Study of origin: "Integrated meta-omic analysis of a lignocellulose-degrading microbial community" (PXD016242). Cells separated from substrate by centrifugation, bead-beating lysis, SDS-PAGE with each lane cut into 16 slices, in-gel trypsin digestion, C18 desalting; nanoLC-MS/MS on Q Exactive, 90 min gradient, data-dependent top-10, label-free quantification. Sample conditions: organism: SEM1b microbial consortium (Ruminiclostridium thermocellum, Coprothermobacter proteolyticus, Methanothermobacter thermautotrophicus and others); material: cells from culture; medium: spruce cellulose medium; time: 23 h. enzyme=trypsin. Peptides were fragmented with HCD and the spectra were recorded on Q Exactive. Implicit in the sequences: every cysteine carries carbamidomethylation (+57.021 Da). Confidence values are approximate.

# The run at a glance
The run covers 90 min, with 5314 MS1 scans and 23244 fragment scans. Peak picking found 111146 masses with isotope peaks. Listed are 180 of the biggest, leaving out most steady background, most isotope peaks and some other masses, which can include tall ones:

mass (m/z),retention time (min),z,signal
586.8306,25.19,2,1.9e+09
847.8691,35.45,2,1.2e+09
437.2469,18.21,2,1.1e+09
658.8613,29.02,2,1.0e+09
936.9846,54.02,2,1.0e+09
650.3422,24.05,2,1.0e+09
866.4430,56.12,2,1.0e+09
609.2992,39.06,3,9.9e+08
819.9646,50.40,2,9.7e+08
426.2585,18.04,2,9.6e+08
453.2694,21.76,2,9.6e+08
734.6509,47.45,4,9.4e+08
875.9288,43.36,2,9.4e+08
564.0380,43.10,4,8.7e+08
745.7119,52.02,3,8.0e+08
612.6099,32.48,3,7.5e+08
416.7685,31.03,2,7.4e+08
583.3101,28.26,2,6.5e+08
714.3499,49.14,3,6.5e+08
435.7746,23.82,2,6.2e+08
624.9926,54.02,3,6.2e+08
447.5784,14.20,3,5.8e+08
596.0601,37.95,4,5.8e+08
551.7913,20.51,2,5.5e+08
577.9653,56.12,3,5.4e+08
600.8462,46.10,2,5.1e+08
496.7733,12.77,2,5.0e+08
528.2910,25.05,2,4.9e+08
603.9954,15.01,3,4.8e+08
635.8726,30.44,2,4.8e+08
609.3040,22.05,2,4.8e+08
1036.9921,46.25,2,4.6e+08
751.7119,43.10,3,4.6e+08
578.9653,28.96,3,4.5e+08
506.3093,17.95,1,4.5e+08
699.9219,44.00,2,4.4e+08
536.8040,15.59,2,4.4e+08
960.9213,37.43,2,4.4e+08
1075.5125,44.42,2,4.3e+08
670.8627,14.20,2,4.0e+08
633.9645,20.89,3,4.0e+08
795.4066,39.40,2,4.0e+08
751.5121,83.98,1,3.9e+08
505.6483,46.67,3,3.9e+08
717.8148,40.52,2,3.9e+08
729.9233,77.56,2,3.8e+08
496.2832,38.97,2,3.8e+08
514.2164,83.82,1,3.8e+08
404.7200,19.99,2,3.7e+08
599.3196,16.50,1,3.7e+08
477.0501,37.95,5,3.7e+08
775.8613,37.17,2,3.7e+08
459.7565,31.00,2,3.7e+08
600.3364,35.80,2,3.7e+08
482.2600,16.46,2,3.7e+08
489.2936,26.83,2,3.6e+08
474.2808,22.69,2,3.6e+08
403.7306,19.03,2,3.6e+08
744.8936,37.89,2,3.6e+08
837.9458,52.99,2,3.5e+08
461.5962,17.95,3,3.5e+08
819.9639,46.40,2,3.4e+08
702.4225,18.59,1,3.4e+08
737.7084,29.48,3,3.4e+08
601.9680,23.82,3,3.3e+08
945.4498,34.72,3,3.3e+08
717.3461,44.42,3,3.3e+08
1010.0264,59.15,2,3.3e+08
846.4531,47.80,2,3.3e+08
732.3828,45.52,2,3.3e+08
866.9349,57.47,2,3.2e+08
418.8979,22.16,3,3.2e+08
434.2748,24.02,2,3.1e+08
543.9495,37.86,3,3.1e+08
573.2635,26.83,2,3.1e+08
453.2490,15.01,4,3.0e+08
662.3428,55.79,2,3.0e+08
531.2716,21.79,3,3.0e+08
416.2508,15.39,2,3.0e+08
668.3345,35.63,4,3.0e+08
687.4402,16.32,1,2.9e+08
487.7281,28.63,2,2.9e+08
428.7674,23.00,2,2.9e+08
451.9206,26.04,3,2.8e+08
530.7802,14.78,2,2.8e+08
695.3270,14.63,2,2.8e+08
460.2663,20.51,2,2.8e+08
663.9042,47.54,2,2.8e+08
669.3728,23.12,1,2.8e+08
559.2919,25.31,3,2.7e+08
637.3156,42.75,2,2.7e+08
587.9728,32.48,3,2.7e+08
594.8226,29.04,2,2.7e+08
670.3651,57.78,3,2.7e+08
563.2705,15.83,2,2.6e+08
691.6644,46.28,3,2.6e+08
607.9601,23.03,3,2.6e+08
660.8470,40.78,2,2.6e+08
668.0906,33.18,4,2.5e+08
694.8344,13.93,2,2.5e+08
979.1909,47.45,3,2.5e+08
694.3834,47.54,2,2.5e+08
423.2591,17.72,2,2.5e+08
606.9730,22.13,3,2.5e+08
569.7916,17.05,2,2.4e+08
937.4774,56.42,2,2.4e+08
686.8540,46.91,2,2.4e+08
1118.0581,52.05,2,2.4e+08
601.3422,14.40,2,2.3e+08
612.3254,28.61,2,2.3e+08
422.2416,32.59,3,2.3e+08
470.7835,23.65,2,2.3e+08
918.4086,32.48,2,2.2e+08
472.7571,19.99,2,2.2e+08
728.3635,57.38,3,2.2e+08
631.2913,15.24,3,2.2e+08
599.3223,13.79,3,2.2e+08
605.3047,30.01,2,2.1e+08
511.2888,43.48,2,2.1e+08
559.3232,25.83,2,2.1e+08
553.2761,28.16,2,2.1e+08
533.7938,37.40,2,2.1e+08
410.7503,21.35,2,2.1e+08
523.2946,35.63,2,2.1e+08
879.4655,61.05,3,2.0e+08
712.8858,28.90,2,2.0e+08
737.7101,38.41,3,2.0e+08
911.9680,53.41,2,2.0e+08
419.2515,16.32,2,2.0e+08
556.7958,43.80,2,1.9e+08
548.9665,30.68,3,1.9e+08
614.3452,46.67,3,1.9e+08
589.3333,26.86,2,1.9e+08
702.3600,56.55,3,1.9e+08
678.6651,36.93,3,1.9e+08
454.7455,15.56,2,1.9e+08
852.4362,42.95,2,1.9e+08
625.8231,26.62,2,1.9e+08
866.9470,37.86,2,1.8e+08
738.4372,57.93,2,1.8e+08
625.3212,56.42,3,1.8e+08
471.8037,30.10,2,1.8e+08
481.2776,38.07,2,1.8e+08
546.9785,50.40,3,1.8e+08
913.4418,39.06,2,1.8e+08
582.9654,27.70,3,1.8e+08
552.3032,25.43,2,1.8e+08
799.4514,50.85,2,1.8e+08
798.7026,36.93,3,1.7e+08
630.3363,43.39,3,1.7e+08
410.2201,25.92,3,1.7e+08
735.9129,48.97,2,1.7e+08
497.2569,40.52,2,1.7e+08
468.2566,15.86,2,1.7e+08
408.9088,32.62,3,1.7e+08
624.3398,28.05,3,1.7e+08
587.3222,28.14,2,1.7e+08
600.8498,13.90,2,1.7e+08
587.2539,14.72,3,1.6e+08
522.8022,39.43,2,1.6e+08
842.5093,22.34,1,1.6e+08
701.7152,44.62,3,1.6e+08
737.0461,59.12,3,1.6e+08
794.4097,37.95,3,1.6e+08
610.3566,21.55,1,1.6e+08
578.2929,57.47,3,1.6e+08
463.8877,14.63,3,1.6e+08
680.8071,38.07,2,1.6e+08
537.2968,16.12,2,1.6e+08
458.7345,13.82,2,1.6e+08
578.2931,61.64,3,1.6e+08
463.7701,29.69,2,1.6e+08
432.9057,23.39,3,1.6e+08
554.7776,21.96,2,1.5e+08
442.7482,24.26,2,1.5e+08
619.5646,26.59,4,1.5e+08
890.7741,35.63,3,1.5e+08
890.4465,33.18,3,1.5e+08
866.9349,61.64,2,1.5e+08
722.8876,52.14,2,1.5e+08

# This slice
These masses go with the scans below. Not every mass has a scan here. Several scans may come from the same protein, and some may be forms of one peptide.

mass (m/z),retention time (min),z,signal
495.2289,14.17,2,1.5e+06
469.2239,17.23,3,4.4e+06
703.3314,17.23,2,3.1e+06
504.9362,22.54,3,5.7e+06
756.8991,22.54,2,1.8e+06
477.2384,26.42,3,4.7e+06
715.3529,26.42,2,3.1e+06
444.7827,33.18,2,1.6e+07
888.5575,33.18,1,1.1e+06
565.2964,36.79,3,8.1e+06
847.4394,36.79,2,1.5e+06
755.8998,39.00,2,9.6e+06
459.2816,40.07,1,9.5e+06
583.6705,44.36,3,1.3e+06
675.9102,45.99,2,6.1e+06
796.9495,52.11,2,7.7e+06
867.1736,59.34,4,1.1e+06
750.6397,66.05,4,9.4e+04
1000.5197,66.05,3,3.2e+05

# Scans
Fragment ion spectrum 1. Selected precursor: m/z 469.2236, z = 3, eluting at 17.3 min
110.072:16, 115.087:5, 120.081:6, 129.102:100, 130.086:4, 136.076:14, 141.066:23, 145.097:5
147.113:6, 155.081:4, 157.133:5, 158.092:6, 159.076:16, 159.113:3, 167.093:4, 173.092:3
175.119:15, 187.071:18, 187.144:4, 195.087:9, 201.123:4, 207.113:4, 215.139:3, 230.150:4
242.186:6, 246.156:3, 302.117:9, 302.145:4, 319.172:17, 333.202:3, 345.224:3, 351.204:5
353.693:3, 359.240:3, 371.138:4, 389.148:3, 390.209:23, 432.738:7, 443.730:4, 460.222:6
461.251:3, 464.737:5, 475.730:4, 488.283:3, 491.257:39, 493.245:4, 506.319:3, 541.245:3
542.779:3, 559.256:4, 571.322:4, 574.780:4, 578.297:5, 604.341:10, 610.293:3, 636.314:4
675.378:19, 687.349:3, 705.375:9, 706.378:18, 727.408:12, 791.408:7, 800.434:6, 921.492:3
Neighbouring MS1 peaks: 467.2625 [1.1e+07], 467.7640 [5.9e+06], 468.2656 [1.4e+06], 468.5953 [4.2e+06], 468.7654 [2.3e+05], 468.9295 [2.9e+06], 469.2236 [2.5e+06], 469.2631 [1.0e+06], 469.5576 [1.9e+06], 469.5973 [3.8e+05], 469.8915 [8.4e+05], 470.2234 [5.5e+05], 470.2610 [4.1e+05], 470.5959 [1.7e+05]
Rank 1: ADAYGHGVM(ox)EIAR [very strong, 99%]
Source protein: Alanine racemase (Cthe_2697, A3DIW7, Acetivibrio thermocellus)
Fragment ions: 110.072 H immonium | 136.076 Y immonium | 158.092 y(1)-NH3 | 159.076 a(2) | 175.119 y(1) | 187.071 b(2) | 246.156 y(2) | 359.240 y(3) | 432.738 y(8)-CH4SO^2+ | 461.251 y(9)-CH4SO^2+ | 464.737 y(8)^2+ | 488.283 y(4) | 493.245 y(9)^2+ | 542.779 y(10)-CH4SO^2+ | 571.322 y(5)-CH4SO | 574.780 y(10)^2+ | 578.297 y(11)-CH4SO^2+ | 610.293 y(11)^2+ | 727.408 y(7)-CH4SO | 791.408 y(7) | 921.492 y(9)-CH4SO

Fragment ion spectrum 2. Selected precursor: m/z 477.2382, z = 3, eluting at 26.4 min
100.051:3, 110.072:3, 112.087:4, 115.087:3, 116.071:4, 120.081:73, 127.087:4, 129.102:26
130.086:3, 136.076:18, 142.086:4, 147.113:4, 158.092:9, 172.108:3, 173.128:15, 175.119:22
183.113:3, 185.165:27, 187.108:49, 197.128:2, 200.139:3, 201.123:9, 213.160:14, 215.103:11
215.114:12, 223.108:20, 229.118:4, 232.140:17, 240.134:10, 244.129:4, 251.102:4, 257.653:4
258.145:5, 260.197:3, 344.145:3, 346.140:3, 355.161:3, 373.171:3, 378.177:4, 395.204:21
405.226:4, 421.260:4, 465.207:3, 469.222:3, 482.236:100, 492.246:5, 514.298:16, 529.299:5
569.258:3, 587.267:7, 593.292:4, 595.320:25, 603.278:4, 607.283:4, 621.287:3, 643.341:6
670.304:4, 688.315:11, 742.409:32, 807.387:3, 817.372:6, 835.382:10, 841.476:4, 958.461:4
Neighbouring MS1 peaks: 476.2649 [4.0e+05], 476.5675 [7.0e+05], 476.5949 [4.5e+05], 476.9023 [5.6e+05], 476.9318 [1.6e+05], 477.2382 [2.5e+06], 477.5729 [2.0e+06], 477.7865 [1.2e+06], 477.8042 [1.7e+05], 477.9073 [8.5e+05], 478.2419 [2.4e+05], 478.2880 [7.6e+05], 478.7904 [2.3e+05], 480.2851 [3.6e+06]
Rank 1: DVEKDTFISYGR [very strong, 99%]
Source protein: Alanine racemase (Cthe_2697, A3DIW7, Acetivibrio thermocellus)
Fragment ions: 112.087 R-NH3 immonium | 120.081 F immonium | 136.076 Y immonium | 158.092 y(1)-NH3 | 173.128 int(IS-CO) | 175.119 y(1) | 183.113 int(IS-H2O) | 187.108 a(2) | 201.123 int(IS) | 215.103 b(2) | 215.114 y(2)-NH3 | 223.108 int(SY-CO) | 229.118 int(VE) | 232.140 y(2) | 240.134 int(EK-H2O) | 244.129 int(KD) | 251.102 int(SY) | 258.145 int(EK) | 344.145 b(3) | 355.161 int(EKD-H2O) | 373.171 int(EKD) | 378.177 y(3)-NH3 | 395.204 y(3) | 465.207 y(4)-NH3 | 482.236 y(4) | 492.246 int(KDTF) | 569.258 b(5)-H2O | 587.267 b(5) | 595.320 y(5) | 670.304 b(6)-H2O | 688.315 b(6) | 807.387 a(7) | 817.372 b(7)-H2O | 835.382 b(7) | 958.461 y(8)

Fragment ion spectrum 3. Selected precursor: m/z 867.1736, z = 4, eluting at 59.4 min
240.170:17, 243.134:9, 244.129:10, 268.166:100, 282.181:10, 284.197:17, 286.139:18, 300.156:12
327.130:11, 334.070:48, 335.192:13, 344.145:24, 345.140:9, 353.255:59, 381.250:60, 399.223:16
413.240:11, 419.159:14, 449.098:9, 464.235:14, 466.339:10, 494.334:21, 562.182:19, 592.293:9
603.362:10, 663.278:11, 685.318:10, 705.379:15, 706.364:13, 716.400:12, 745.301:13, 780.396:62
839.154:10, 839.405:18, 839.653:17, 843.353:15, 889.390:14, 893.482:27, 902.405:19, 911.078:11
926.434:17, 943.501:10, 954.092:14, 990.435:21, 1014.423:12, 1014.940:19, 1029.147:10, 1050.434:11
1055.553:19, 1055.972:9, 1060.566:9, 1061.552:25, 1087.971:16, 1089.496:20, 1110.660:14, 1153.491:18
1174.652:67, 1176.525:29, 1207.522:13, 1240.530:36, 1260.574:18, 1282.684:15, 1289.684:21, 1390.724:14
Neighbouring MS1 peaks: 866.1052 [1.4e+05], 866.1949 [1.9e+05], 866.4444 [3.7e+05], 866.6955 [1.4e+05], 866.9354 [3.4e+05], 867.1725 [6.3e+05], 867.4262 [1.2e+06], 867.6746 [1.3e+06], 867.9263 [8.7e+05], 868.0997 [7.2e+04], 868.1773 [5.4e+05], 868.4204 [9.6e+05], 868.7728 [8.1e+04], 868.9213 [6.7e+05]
Rank 1: LPGIIIEGLFTHFASADEADKSYTYM(ox)QFER [strong, 90%]
Source protein: Alanine racemase (Cthe_2697, A3DIW7, Acetivibrio thermocellus)
Fragment ions: 240.170 a(3) | 268.166 b(3) | 284.197 int(GII) | 300.156 int(IEG) | 345.140 int(ASAD) | 353.255 a(4) | 381.250 b(4) | 413.240 int(IIEG) | 466.339 a(5) | 494.334 b(5) | 889.390 y(6) | 926.434 y(7)-CH4SO | 990.435 y(7) | 1029.147 y(26)^3+ | 1055.972 y(18)-CH4SO^2+ | 1087.971 y(18)^2+ | 1089.496 y(8)-CH4SO | 1153.491 y(8) | 1176.525 y(9)-CH4SO | 1240.530 y(9)
Likely also present: DVESQINQILQETSK (2+), giving 335.192 y(3) | 344.145 b(3) | 464.235 y(4) | 592.293 y(5) | 705.379 y(6) | 1060.566 y(9)

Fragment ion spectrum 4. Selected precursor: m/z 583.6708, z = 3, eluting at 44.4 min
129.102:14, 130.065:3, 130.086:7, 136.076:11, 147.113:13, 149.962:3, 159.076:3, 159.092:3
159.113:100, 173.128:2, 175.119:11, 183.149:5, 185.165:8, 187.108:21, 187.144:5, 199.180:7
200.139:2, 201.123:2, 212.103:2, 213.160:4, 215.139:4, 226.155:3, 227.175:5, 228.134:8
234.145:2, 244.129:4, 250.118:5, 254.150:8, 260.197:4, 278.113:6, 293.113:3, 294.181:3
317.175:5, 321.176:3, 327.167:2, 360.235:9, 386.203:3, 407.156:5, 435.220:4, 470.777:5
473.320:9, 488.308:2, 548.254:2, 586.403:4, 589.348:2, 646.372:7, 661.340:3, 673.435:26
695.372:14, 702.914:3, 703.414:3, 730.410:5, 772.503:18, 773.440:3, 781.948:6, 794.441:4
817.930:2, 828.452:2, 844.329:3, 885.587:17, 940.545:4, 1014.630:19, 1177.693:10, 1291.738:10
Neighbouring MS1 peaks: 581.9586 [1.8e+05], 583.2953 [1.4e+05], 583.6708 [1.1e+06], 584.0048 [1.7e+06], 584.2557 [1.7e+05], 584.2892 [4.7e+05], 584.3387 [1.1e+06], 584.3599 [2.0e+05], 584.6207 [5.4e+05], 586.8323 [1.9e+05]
Rank 1: SVGTINYELVSIIGKR [very strong, 99%]
Source protein: Alanine racemase (Cthe_2697, A3DIW7, Acetivibrio thermocellus)
Fragment ions: 136.076 Y immonium | 159.076 int(GT) | 159.113 a(2) | 173.128 int(SI-CO) | 175.119 y(1) | 185.165 int(LV-CO) | 187.108 b(2) | 187.144 int(TI-CO) | 199.180 int(II-CO) | 200.139 int(IN-CO) | 201.123 int(SI) | 213.160 int(LV) | 215.139 int(TI) | 227.175 int(II) | 228.134 int(IN) | 244.129 b(3) | 250.118 int(NY-CO) | 278.113 int(NY) | 293.113 int(YE) | 327.167 b(4)-H2O | 360.235 y(3) | 386.203 int(GTIN) | 407.156 int(NYE) | 473.320 y(4) | 586.403 y(5) | 589.348 y(10)^2+ | 646.372 y(11)^2+ | 673.435 y(6) | 702.914 y(12)^2+ | 703.414 y(12)^2+ 13C | 772.503 y(7) | 773.440 y(14)-NH3^2+ | 781.948 y(14)^2+ | 885.587 y(8) | 1014.630 y(9) | 1177.693 y(10) | 1291.738 y(11)
Likely also present: YAFM(ox)GGSNLVIFNSSK (3+), giving 147.113 y(1) | 234.145 y(2) | 321.176 y(3) | 435.220 y(4) | 695.372 y(6) | 794.441 y(7) | 844.329 b(8)

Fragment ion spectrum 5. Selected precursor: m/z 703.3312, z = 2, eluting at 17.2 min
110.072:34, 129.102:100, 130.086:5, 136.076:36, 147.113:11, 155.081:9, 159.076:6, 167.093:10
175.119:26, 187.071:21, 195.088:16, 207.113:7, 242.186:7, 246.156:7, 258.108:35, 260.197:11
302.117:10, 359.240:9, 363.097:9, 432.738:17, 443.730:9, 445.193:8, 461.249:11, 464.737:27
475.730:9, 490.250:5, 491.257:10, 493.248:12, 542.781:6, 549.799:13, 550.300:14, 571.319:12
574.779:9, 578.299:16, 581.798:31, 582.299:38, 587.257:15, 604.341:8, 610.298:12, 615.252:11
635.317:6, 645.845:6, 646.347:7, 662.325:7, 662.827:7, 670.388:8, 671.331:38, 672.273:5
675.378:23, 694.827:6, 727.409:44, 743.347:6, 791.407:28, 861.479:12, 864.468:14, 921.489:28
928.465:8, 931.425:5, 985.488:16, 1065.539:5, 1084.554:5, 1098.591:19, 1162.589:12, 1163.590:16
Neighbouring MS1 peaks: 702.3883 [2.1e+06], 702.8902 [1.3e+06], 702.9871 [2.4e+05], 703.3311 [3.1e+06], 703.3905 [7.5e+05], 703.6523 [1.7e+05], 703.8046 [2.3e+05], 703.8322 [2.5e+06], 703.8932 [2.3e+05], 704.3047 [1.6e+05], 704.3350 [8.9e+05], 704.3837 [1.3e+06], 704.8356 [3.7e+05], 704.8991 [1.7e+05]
Same neutral mass as scan 1, at another charge and at about the same time. The peaks in common include scan 1's y(1), y(2), y(3), y(7), y(8)^2+, y(9)^2+, y(10)^2+ and y(11)^2+.
Rank 1: ADAYGHGVM(ox)EIAR [very strong, 99%]
Source protein: Alanine racemase (Cthe_2697, A3DIW7, Acetivibrio thermocellus)
Fragment ions: 110.072 H immonium | 136.076 Y immonium | 159.076 a(2) | 175.119 y(1) | 187.071 b(2) | 246.156 y(2) | 258.108 b(3) | 359.240 y(3) | 432.738 y(8)-CH4SO^2+ | 461.249 y(9)-CH4SO^2+ | 464.737 y(8)^2+ | 493.248 y(9)^2+ | 542.781 y(10)-CH4SO^2+ | 571.319 y(5)-CH4SO | 574.779 y(10)^2+ | 578.299 y(11)-CH4SO^2+ | 587.257 a(6) | 610.298 y(11)^2+ | 615.252 b(6) | 635.317 y(5) | 670.388 y(6)-CH4SO | 671.331 parent-CH4SO^2+ | 672.273 b(7) | 727.409 y(7)-CH4SO | 791.407 y(7) | 864.468 y(8)-CH4SO | 921.489 y(9)-CH4SO | 928.465 y(8) | 985.488 y(9) | 1084.554 y(10)-CH4SO

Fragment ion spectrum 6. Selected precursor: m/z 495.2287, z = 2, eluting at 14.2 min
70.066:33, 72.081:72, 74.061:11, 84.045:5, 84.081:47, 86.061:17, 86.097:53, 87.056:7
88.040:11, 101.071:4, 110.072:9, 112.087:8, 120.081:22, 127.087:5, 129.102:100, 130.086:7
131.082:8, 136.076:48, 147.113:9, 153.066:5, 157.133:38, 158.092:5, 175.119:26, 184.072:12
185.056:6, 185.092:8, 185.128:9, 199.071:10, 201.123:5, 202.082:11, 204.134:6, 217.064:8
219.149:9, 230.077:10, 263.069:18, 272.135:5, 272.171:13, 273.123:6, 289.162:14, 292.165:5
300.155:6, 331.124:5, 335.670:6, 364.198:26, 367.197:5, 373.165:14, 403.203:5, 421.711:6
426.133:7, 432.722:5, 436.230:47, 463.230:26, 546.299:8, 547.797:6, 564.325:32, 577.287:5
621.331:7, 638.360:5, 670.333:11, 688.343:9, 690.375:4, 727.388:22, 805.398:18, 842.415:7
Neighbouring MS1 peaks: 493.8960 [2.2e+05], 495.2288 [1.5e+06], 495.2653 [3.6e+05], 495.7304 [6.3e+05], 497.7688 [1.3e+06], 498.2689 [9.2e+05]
Rank 1: M(ox)DYKFNR [very strong, 99%]
Source protein: Alanine racemase (Cthe_2697, A3DIW7, Acetivibrio thermocellus)
Fragment ions: 84.081 K-NH3 immonium | 87.056 N immonium | 88.040 D immonium | 112.087 R-NH3 immonium | 120.081 F immonium | 136.076 Y immonium | 158.092 y(1)-NH3 | 175.119 y(1) | 199.071 b(2)-CH4SO | 263.069 b(2) | 272.135 y(2)-NH3 | 289.162 y(2) | 364.198 y(5)^2+ | 421.711 y(6)^2+ | 426.133 b(3) | 436.230 y(3) | 463.230 parent-CH4SO^2+ | 564.325 y(4) | 727.388 y(5) | 842.415 y(6)

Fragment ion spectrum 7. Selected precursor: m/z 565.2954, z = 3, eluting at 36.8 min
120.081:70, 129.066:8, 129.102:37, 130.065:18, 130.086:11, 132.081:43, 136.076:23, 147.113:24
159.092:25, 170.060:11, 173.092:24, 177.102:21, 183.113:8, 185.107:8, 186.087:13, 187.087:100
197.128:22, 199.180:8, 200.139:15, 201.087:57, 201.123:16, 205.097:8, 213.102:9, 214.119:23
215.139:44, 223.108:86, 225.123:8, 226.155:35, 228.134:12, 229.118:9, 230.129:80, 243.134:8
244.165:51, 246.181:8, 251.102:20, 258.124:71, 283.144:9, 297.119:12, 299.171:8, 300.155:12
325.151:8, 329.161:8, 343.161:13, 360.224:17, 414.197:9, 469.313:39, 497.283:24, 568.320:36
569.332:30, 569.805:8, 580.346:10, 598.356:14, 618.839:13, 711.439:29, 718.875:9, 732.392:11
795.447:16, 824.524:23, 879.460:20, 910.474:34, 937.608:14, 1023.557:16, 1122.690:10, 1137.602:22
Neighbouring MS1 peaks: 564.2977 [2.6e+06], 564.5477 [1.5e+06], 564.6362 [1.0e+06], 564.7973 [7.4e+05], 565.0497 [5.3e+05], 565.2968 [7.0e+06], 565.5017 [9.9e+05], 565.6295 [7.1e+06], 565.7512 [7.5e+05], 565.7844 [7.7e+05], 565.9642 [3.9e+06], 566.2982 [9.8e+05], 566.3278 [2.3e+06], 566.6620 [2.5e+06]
Rank 1: AWAEVNLDNIAHNVK [very strong, 99%]
Source protein: Alanine racemase (Cthe_2697, A3DIW7, Acetivibrio thermocellus)
Fragment ions: 129.102 y(1)-H2O | 130.086 y(1)-NH3 | 147.113 y(1) | 159.092 W immonium | 230.129 a(2) | 246.181 y(2) | 258.124 b(2) | 299.171 int(NIA) | 300.155 int(AEV) | 325.151 int(EVN-H2O) | 329.161 b(3) | 343.161 int(EVN) | 360.224 y(3) | 414.197 int(AEVN) | 497.283 y(4) | 568.320 y(5) | 618.839 y(11)^2+ | 718.875 y(13)^2+ | 795.447 y(7) | 910.474 y(8) | 1023.557 y(9) | 1137.602 y(10)

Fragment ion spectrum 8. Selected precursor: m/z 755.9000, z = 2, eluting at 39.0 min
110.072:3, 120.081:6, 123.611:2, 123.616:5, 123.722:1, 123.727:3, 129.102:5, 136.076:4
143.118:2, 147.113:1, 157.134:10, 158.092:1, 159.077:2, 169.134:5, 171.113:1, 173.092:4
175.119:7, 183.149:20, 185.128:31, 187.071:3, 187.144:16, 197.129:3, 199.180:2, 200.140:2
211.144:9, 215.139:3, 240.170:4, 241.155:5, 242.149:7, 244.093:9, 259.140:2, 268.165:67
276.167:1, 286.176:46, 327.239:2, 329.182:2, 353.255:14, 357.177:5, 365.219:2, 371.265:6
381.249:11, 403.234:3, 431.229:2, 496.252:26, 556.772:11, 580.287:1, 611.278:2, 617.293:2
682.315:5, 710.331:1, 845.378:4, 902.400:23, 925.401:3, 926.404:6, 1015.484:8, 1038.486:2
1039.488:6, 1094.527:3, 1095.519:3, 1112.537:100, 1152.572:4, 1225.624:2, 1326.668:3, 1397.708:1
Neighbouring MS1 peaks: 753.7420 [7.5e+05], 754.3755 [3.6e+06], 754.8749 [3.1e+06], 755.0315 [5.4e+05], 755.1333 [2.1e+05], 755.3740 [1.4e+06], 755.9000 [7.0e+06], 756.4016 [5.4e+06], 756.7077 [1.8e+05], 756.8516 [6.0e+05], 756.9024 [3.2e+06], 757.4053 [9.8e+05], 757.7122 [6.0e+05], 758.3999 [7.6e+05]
Rank 1: IATIPIGYADGYTR [very strong, 99%]
Source protein: Alanine racemase (Cthe_2697, A3DIW7, Acetivibrio thermocellus)
Fragment ions: 136.076 Y immonium | 143.118 int(IG-CO) | 157.134 a(2) | 158.092 y(1)-NH3 | 171.113 int(IG) | 173.092 int(AT) | 175.119 y(1) | 183.149 int(IP-CO) | 185.128 b(2) | 187.144 int(TI-CO) | 197.129 int(TI-H2O) | 211.144 int(IP) | 215.139 int(TI) | 259.140 y(2)-NH3 | 268.165 b(3)-H2O | 276.167 y(2) | 286.176 b(3) | 381.249 b(4)-H2O | 431.229 int(PIGY) | 496.252 y(4) | 556.772 y(10)^2+ | 611.278 y(5) | 617.293 int(PIGYAD) | 682.315 y(6) | 845.378 y(7) | 902.400 y(8) | 1015.484 y(9) | 1094.527 y(10)-H2O | 1095.519 y(10)-NH3 | 1112.537 y(10) | 1225.624 y(11) | 1326.668 y(12) | 1397.708 y(13)
Likely also present: DAGLLLSEEYGNAR (2+), giving 187.071 b(2) | 244.093 b(3) | 357.177 b(4) | 580.287 y(5) | 925.401 y(8) | 1038.486 y(9)

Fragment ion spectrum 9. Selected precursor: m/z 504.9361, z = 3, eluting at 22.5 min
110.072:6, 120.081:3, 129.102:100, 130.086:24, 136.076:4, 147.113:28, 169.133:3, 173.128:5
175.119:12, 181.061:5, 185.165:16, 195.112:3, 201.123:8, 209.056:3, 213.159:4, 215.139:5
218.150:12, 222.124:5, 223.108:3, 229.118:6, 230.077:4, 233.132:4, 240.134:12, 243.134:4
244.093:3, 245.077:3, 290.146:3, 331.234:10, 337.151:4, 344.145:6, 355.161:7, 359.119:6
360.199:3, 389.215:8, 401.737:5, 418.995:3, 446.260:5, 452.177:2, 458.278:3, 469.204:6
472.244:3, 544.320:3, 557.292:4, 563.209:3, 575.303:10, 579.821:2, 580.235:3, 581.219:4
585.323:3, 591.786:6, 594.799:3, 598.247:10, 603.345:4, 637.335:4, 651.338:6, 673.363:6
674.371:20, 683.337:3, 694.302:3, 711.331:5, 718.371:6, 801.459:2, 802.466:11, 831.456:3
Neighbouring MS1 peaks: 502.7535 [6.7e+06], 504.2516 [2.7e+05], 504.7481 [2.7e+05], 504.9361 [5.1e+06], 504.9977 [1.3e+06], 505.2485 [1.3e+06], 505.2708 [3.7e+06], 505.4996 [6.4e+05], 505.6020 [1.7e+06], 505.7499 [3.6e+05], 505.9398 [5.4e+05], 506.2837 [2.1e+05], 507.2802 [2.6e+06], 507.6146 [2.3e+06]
Rank 1: (pyro)-QKDNEIKVEDLAK [very strong, 99%]
Source protein: Alanine racemase (Cthe_2697, A3DIW7, Acetivibrio thermocellus)
Fragment ions: 129.102 y(1)-H2O | 130.086 y(1)-NH3 | 147.113 y(1) | 201.123 y(2)-NH3 | 215.139 int(EI-CO) | 218.150 y(2) | 222.124 b(2)-H2O | 223.108 b(2)-NH3 | 229.118 int(VE) | 230.077 int(DN) | 240.134 b(2) | 243.134 int(EI) | 244.093 int(NE) | 245.077 int(ED) | 331.234 y(3) | 337.151 b(3)-H2O | 344.145 int(VED) | 355.161 b(3) | 359.119 int(DNE) | 401.737 y(7)^2+ | 446.260 y(4) | 452.177 b(4)-NH3 | 458.278 y(8)^2+ | 469.204 b(4) | 557.292 y(5)-H2O | 575.303 y(5) | 579.821 y(10)^2+ | 580.235 b(5)-H2O | 581.219 b(5)-NH3 | 591.786 b(10)^2+ | 598.247 b(5) | 637.335 y(11)^2+ | 674.371 y(6) | 683.337 a(6) | 694.302 b(6)-NH3 | 711.331 b(6) | 802.466 y(7)
Likely also present: VIIEEEKEALANR (3+), giving 175.119 y(1) | 213.159 b(2) | 360.199 y(3) | 544.320 y(5) | 673.363 y(6) | 801.459 y(7)

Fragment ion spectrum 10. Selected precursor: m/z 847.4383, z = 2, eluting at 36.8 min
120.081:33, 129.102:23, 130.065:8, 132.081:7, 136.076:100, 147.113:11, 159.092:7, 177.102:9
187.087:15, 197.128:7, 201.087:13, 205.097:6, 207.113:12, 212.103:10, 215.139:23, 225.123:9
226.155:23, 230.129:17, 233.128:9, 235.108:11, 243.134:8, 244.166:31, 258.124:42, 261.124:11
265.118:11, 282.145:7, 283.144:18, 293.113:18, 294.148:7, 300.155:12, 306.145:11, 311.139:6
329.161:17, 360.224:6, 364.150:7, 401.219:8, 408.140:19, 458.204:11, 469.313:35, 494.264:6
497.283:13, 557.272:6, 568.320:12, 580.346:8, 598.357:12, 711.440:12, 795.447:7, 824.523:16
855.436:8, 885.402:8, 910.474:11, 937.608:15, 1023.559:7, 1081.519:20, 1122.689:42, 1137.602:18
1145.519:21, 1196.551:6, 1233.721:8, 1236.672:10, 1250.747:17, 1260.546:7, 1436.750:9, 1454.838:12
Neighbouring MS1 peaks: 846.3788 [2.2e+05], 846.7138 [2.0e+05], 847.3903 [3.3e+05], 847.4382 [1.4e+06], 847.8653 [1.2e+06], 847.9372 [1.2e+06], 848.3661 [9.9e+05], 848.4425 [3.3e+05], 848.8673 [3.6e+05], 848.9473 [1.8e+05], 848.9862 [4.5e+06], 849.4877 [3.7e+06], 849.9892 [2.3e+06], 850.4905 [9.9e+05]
Same neutral mass as scan 7, in a different charge state and at about the same time. The peaks in common include scan 7's y(1), y(3), y(4), y(5), y(7), y(8), y(9) and y(10).
Rank 1: AWAEVNLDNIAHNVK [very strong, 99%]
Source protein: Alanine racemase (Cthe_2697, A3DIW7, Acetivibrio thermocellus)
Fragment ions: 129.102 y(1)-H2O | 147.113 y(1) | 159.092 W immonium | 230.129 a(2) | 258.124 b(2) | 282.145 int(AEV-H2O) | 300.155 int(AEV) | 329.161 b(3) | 360.224 y(3) | 458.204 b(4) | 497.283 y(4) | 557.272 b(5) | 568.320 y(5) | 795.447 y(7) | 910.474 y(8) | 1023.559 y(9) | 1137.602 y(10) | 1236.672 y(11) | 1436.750 y(13)
Likely also present: AAYEDPYFEDSLM(ox)K (2+), giving 294.148 y(2) | 306.145 b(3) | 494.264 y(4) | 885.402 y(7) | 1145.519 y(9) | 1260.546 y(10)

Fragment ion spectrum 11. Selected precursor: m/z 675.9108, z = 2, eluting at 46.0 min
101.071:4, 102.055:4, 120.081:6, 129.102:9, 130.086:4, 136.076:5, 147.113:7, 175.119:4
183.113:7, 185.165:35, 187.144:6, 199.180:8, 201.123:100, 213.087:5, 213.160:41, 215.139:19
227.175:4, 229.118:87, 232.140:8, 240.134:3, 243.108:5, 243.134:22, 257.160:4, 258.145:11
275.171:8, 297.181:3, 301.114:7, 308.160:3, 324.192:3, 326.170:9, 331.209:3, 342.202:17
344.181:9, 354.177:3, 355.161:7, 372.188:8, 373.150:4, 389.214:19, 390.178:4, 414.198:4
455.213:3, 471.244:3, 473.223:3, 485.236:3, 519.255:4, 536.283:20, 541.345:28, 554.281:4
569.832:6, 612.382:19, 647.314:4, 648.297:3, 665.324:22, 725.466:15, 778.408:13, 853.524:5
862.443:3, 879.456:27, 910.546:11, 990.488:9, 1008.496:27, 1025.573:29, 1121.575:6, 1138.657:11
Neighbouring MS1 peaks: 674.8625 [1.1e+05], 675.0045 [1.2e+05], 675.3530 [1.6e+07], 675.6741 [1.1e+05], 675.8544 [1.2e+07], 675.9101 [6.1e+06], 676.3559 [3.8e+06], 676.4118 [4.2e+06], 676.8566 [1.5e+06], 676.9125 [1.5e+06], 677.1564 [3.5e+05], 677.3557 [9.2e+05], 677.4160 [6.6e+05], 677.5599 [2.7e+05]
Rank 1: VLLN(deam)GQLAPIVGR [very strong, 99%]
Source protein: Alanine racemase (Cthe_2697, A3DIW7, Acetivibrio thermocellus)
Fragment ions: 101.071 Q immonium | 175.119 y(1) | 185.165 a(2) | 213.160 b(2) | 232.140 y(2) | 301.114 int(N(deam)GQ) | 331.209 y(3) | 342.202 int(LLN(deam)) | 414.198 int(LN(deam)GQ) | 541.345 y(5) | 569.832 y(11)^2+ | 612.382 y(6) | 725.466 y(7) | 853.524 y(8) | 910.546 y(9) | 1025.573 y(10) | 1138.657 y(11)

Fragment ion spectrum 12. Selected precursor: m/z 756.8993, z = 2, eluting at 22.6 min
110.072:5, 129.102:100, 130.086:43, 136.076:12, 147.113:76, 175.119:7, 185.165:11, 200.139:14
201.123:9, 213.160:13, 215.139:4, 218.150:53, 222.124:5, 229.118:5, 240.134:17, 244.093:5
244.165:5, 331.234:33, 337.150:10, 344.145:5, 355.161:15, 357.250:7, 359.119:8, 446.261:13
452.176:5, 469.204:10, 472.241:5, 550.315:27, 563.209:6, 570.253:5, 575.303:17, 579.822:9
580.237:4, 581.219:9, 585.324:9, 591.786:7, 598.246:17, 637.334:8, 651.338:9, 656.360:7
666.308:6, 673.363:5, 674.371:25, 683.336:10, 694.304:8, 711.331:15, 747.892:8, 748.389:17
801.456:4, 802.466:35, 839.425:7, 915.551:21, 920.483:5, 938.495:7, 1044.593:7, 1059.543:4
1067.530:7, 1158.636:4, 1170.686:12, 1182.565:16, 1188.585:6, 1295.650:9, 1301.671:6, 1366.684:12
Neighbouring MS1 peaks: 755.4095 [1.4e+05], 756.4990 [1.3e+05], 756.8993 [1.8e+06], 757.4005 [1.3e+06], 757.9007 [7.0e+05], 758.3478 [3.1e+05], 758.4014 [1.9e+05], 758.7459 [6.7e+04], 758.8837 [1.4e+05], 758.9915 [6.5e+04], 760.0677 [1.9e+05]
The same neutral mass as scan 9, in a different charge state and at about the same time. Recurring here: that scan's y(2), y(3), y(4), y(5), y(6), y(7), y(10)^2+ and y(11)^2+.
Rank 1: (pyro)-QKDNEIKVEDLAK [very strong, 99%]
Source protein: Alanine racemase (Cthe_2697, A3DIW7, Acetivibrio thermocellus)
Fragment ions: 129.102 y(1)-H2O | 130.086 y(1)-NH3 | 147.113 y(1) | 200.139 y(2)-H2O | 201.123 y(2)-NH3 | 218.150 y(2) | 222.124 b(2)-H2O | 229.118 int(VE) | 240.134 b(2) | 244.093 int(NE) | 331.234 y(3) | 337.150 b(3)-H2O | 344.145 int(VED) | 355.161 b(3) | 359.119 int(DNE) | 446.261 y(4) | 452.176 b(4)-NH3 | 469.204 b(4) | 472.241 int(KVED) | 570.253 a(5) | 575.303 y(5) | 579.822 y(10)^2+ | 580.237 b(5)-H2O | 581.219 b(5)-NH3 | 591.786 b(10)^2+ | 598.246 b(5) | 637.334 y(11)^2+ | 656.360 y(6)-H2O | 674.371 y(6) | 683.336 a(6) | 694.304 b(6)-NH3 | 711.331 b(6) | 747.892 parent-H2O^2+ | 748.389 parent-NH3^2+ | 802.466 y(7) | 839.425 b(7) | 915.551 y(8) | 920.483 b(8)-H2O | 938.495 b(8) | 1044.593 y(9) | 1067.530 b(9) | 1158.636 y(10) | 1182.565 b(10) | 1295.650 b(11) | 1366.684 b(12)
Likely also present: VIIEEEKEALANR (2+), giving 175.119 y(1) | 213.160 b(2) | 673.363 y(6) | 801.456 y(7) | 1059.543 y(9) | 1188.585 y(10) | 1301.671 y(11)

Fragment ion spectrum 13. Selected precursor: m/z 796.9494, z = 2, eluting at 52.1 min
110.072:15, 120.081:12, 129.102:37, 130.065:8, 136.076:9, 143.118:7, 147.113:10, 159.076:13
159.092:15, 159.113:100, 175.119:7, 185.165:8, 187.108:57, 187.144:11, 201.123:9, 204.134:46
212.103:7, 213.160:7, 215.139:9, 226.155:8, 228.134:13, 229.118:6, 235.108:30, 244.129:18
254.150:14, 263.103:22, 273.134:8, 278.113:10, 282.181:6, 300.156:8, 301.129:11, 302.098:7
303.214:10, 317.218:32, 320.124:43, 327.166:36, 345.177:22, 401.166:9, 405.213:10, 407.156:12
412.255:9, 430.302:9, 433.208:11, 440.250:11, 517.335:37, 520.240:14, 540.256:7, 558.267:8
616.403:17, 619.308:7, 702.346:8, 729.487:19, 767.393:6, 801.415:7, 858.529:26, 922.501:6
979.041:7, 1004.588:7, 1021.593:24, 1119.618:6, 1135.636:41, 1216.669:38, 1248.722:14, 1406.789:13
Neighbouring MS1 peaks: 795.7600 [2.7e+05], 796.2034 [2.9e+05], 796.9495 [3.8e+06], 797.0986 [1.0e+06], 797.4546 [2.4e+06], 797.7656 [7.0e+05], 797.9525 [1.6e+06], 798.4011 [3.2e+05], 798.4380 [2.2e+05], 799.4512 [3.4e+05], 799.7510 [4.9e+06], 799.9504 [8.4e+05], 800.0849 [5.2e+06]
Compared with scan 4, this peptide measures about 156.11 Da lighter. Shared peaks include that scan's b(2) and b(3). Shifted by that mass: that scan's y(3) to 204.134 (y(2) here), y(4) to 317.218 (y(3) here), y(5) to 430.302 (y(4) here), y(6) to 517.335 (y(5) here), y(7) to 616.403 (y(6) here).
Rank 1: SVGTINYELVSIIGK [very strong, 99%]
Source protein: Alanine racemase (Cthe_2697, A3DIW7, Acetivibrio thermocellus)
Fragment ions: 129.102 y(1)-H2O | 136.076 Y immonium | 147.113 y(1) | 159.076 int(GT) | 159.113 a(2) | 185.165 int(LV-CO) | 187.108 b(2) | 187.144 int(TI-CO) | 201.123 int(SI) | 204.134 y(2) | 213.160 int(LV) | 215.139 int(TI) | 228.134 int(IN) | 244.129 b(3) | 278.113 int(NY) | 317.218 y(3) | 327.166 b(4)-H2O | 345.177 b(4) | 407.156 int(NYE) | 430.302 y(4) | 440.250 b(5)-H2O | 517.335 y(5) | 520.240 int(INYE) | 616.403 y(6) | 729.487 y(7) | 858.529 y(8) | 1021.593 y(9) | 1135.636 y(10) | 1248.722 y(11) | 1406.789 y(13)

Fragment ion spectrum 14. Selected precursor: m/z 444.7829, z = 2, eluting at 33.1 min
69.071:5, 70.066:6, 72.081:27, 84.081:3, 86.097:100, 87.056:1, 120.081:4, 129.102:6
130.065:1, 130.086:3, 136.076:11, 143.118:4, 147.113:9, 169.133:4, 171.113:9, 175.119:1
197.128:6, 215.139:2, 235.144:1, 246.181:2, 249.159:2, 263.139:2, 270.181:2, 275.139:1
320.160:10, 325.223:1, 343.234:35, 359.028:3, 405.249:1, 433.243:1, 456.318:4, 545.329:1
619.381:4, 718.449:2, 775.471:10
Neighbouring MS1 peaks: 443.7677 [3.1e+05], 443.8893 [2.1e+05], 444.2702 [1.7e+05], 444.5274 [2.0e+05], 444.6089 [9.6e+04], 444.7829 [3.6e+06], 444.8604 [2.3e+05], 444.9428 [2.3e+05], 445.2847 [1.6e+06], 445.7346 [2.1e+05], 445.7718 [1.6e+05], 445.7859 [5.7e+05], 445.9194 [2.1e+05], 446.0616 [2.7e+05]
Rank 1: IGVYIPVK [very strong, 99%]
Source protein: Alanine racemase (Cthe_2697, A3DIW7, Acetivibrio thermocellus)
Fragment ions: 70.066 P immonium | 72.081 V immonium | 84.081 K-NH3 immonium | 86.097 L/I immonium | 129.102 y(1)-H2O | 130.086 y(1)-NH3 | 136.076 Y immonium | 143.118 a(2) | 147.113 y(1) | 169.133 int(PV-CO) | 171.113 b(2) | 197.128 int(PV) | 235.144 int(VY-CO) | 246.181 y(2) | 263.139 int(VY) | 270.181 b(3) | 320.160 int(GVY) | 325.223 y(3)-H2O | 343.234 y(3) | 405.249 a(4) | 433.243 b(4) | 456.318 y(4) | 619.381 y(5) | 718.449 y(6) | 775.471 y(7)

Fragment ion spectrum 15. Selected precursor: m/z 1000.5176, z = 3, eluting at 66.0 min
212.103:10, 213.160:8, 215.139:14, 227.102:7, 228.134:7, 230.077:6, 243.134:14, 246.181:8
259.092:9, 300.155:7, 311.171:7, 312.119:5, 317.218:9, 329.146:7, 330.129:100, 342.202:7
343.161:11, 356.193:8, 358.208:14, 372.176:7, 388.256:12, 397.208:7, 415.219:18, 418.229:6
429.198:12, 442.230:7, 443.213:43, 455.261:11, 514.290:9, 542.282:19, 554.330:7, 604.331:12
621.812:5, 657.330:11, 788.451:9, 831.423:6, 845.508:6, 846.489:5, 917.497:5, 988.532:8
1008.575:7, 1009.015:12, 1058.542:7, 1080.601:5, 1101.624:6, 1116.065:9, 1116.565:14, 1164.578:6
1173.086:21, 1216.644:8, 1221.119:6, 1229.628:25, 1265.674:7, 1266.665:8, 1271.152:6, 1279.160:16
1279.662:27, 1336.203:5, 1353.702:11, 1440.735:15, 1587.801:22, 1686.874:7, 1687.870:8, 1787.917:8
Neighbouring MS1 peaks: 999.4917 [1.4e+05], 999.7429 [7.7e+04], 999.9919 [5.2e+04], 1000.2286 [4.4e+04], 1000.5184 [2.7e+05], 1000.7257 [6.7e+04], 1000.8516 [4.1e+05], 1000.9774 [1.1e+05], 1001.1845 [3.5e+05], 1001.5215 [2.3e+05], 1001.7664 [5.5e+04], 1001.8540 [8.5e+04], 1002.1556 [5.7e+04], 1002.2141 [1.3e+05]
Rank 1: AEEIVLNDVTQTVFSHDLAEALSEAAVK [very strong, 99%]
Source protein: Alanine racemase (Cthe_2697, A3DIW7, Acetivibrio thermocellus)
Fragment ions: 213.160 int(IV) | 215.139 int(EI-CO) | 228.134 int(LN) | 230.077 int(ND) | 243.134 int(EI) | 246.181 y(2) | 259.092 int(EE) | 300.155 int(DLA) | 312.119 b(3)-H2O | 317.218 y(3) | 329.146 int(NDV) | 330.129 b(3) | 342.202 int(EIV) | 343.161 int(LND) | 372.176 int(EEI) | 388.256 y(4) | 415.219 a(4) | 429.198 int(DLAE) | 442.230 int(VLND) | 443.213 b(4) | 514.290 a(5) | 542.282 b(5) | 604.331 y(6) | 788.451 y(8) | 917.497 y(9) | 988.532 y(10) | 1009.015 y(19)^2+ | 1058.542 y(20)^2+ | 1101.624 y(11) | 1116.065 y(21)^2+ | 1116.565 y(21)^2+ 13C | 1164.578 y(22)-NH3^2+ | 1173.086 y(22)^2+ | 1216.644 y(12) | 1221.119 y(23)-NH3^2+ | 1229.628 y(23)^2+ | 1279.160 y(24)^2+ | 1279.662 y(24)^2+ 13C | 1353.702 y(13) | 1440.735 y(14) | 1587.801 y(15) | 1686.874 y(16) | 1687.870 y(16) 13C | 1787.917 y(17)

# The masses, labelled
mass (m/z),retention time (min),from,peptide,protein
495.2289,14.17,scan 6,M(ox)DYKFNR,Alanine racemase (A3DIW7)
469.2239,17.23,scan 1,ADAYGHGVM(ox)EIAR,Alanine racemase (A3DIW7)
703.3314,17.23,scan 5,ADAYGHGVM(ox)EIAR,Alanine racemase (A3DIW7)
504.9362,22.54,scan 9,(pyro)-QKDNEIKVEDLAK,Alanine racemase (A3DIW7)
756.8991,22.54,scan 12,(pyro)-QKDNEIKVEDLAK,Alanine racemase (A3DIW7)
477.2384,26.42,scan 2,DVEKDTFISYGR,Alanine racemase (A3DIW7)
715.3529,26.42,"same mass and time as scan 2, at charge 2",DVEKDTFISYGR,Alanine racemase (A3DIW7)
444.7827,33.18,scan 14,IGVYIPVK,Alanine racemase (A3DIW7)
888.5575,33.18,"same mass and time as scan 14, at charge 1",IGVYIPVK,Alanine racemase (A3DIW7)
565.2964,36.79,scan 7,AWAEVNLDNIAHNVK,Alanine racemase (A3DIW7)
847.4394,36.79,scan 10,AWAEVNLDNIAHNVK,Alanine racemase (A3DIW7)
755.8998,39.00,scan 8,IATIPIGYADGYTR,Alanine racemase (A3DIW7)
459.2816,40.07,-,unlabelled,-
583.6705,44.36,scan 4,SVGTINYELVSIIGKR,Alanine racemase (A3DIW7)
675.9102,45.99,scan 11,VLLN(deam)GQLAPIVGR,Alanine racemase (A3DIW7)
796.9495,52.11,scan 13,SVGTINYELVSIIGK,Alanine racemase (A3DIW7)
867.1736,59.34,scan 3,LPGIIIEGLFTHFASADEADKSYTYM(ox)QFER,Alanine racemase (A3DIW7)
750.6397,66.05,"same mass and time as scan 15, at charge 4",AEEIVLNDVTQTVFSHDLAEALSEAAVK,Alanine racemase (A3DIW7)
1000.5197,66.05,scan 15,AEEIVLNDVTQTVFSHDLAEALSEAAVK,Alanine racemase (A3DIW7)

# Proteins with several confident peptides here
- Scans 1, 2, 3, 4, 5, 6, 7, 8, 9, 10, 11, 12, 13, 14 and 15: 12 peptides of Alanine racemase (Cthe_2697, A3DIW7, Acetivibrio thermocellus). These scans cover residues 3-24, 42-54, 95-122, 158-187, 198-205, 261-272, 282-295, 303-315 and 344-372 of its 391 residues.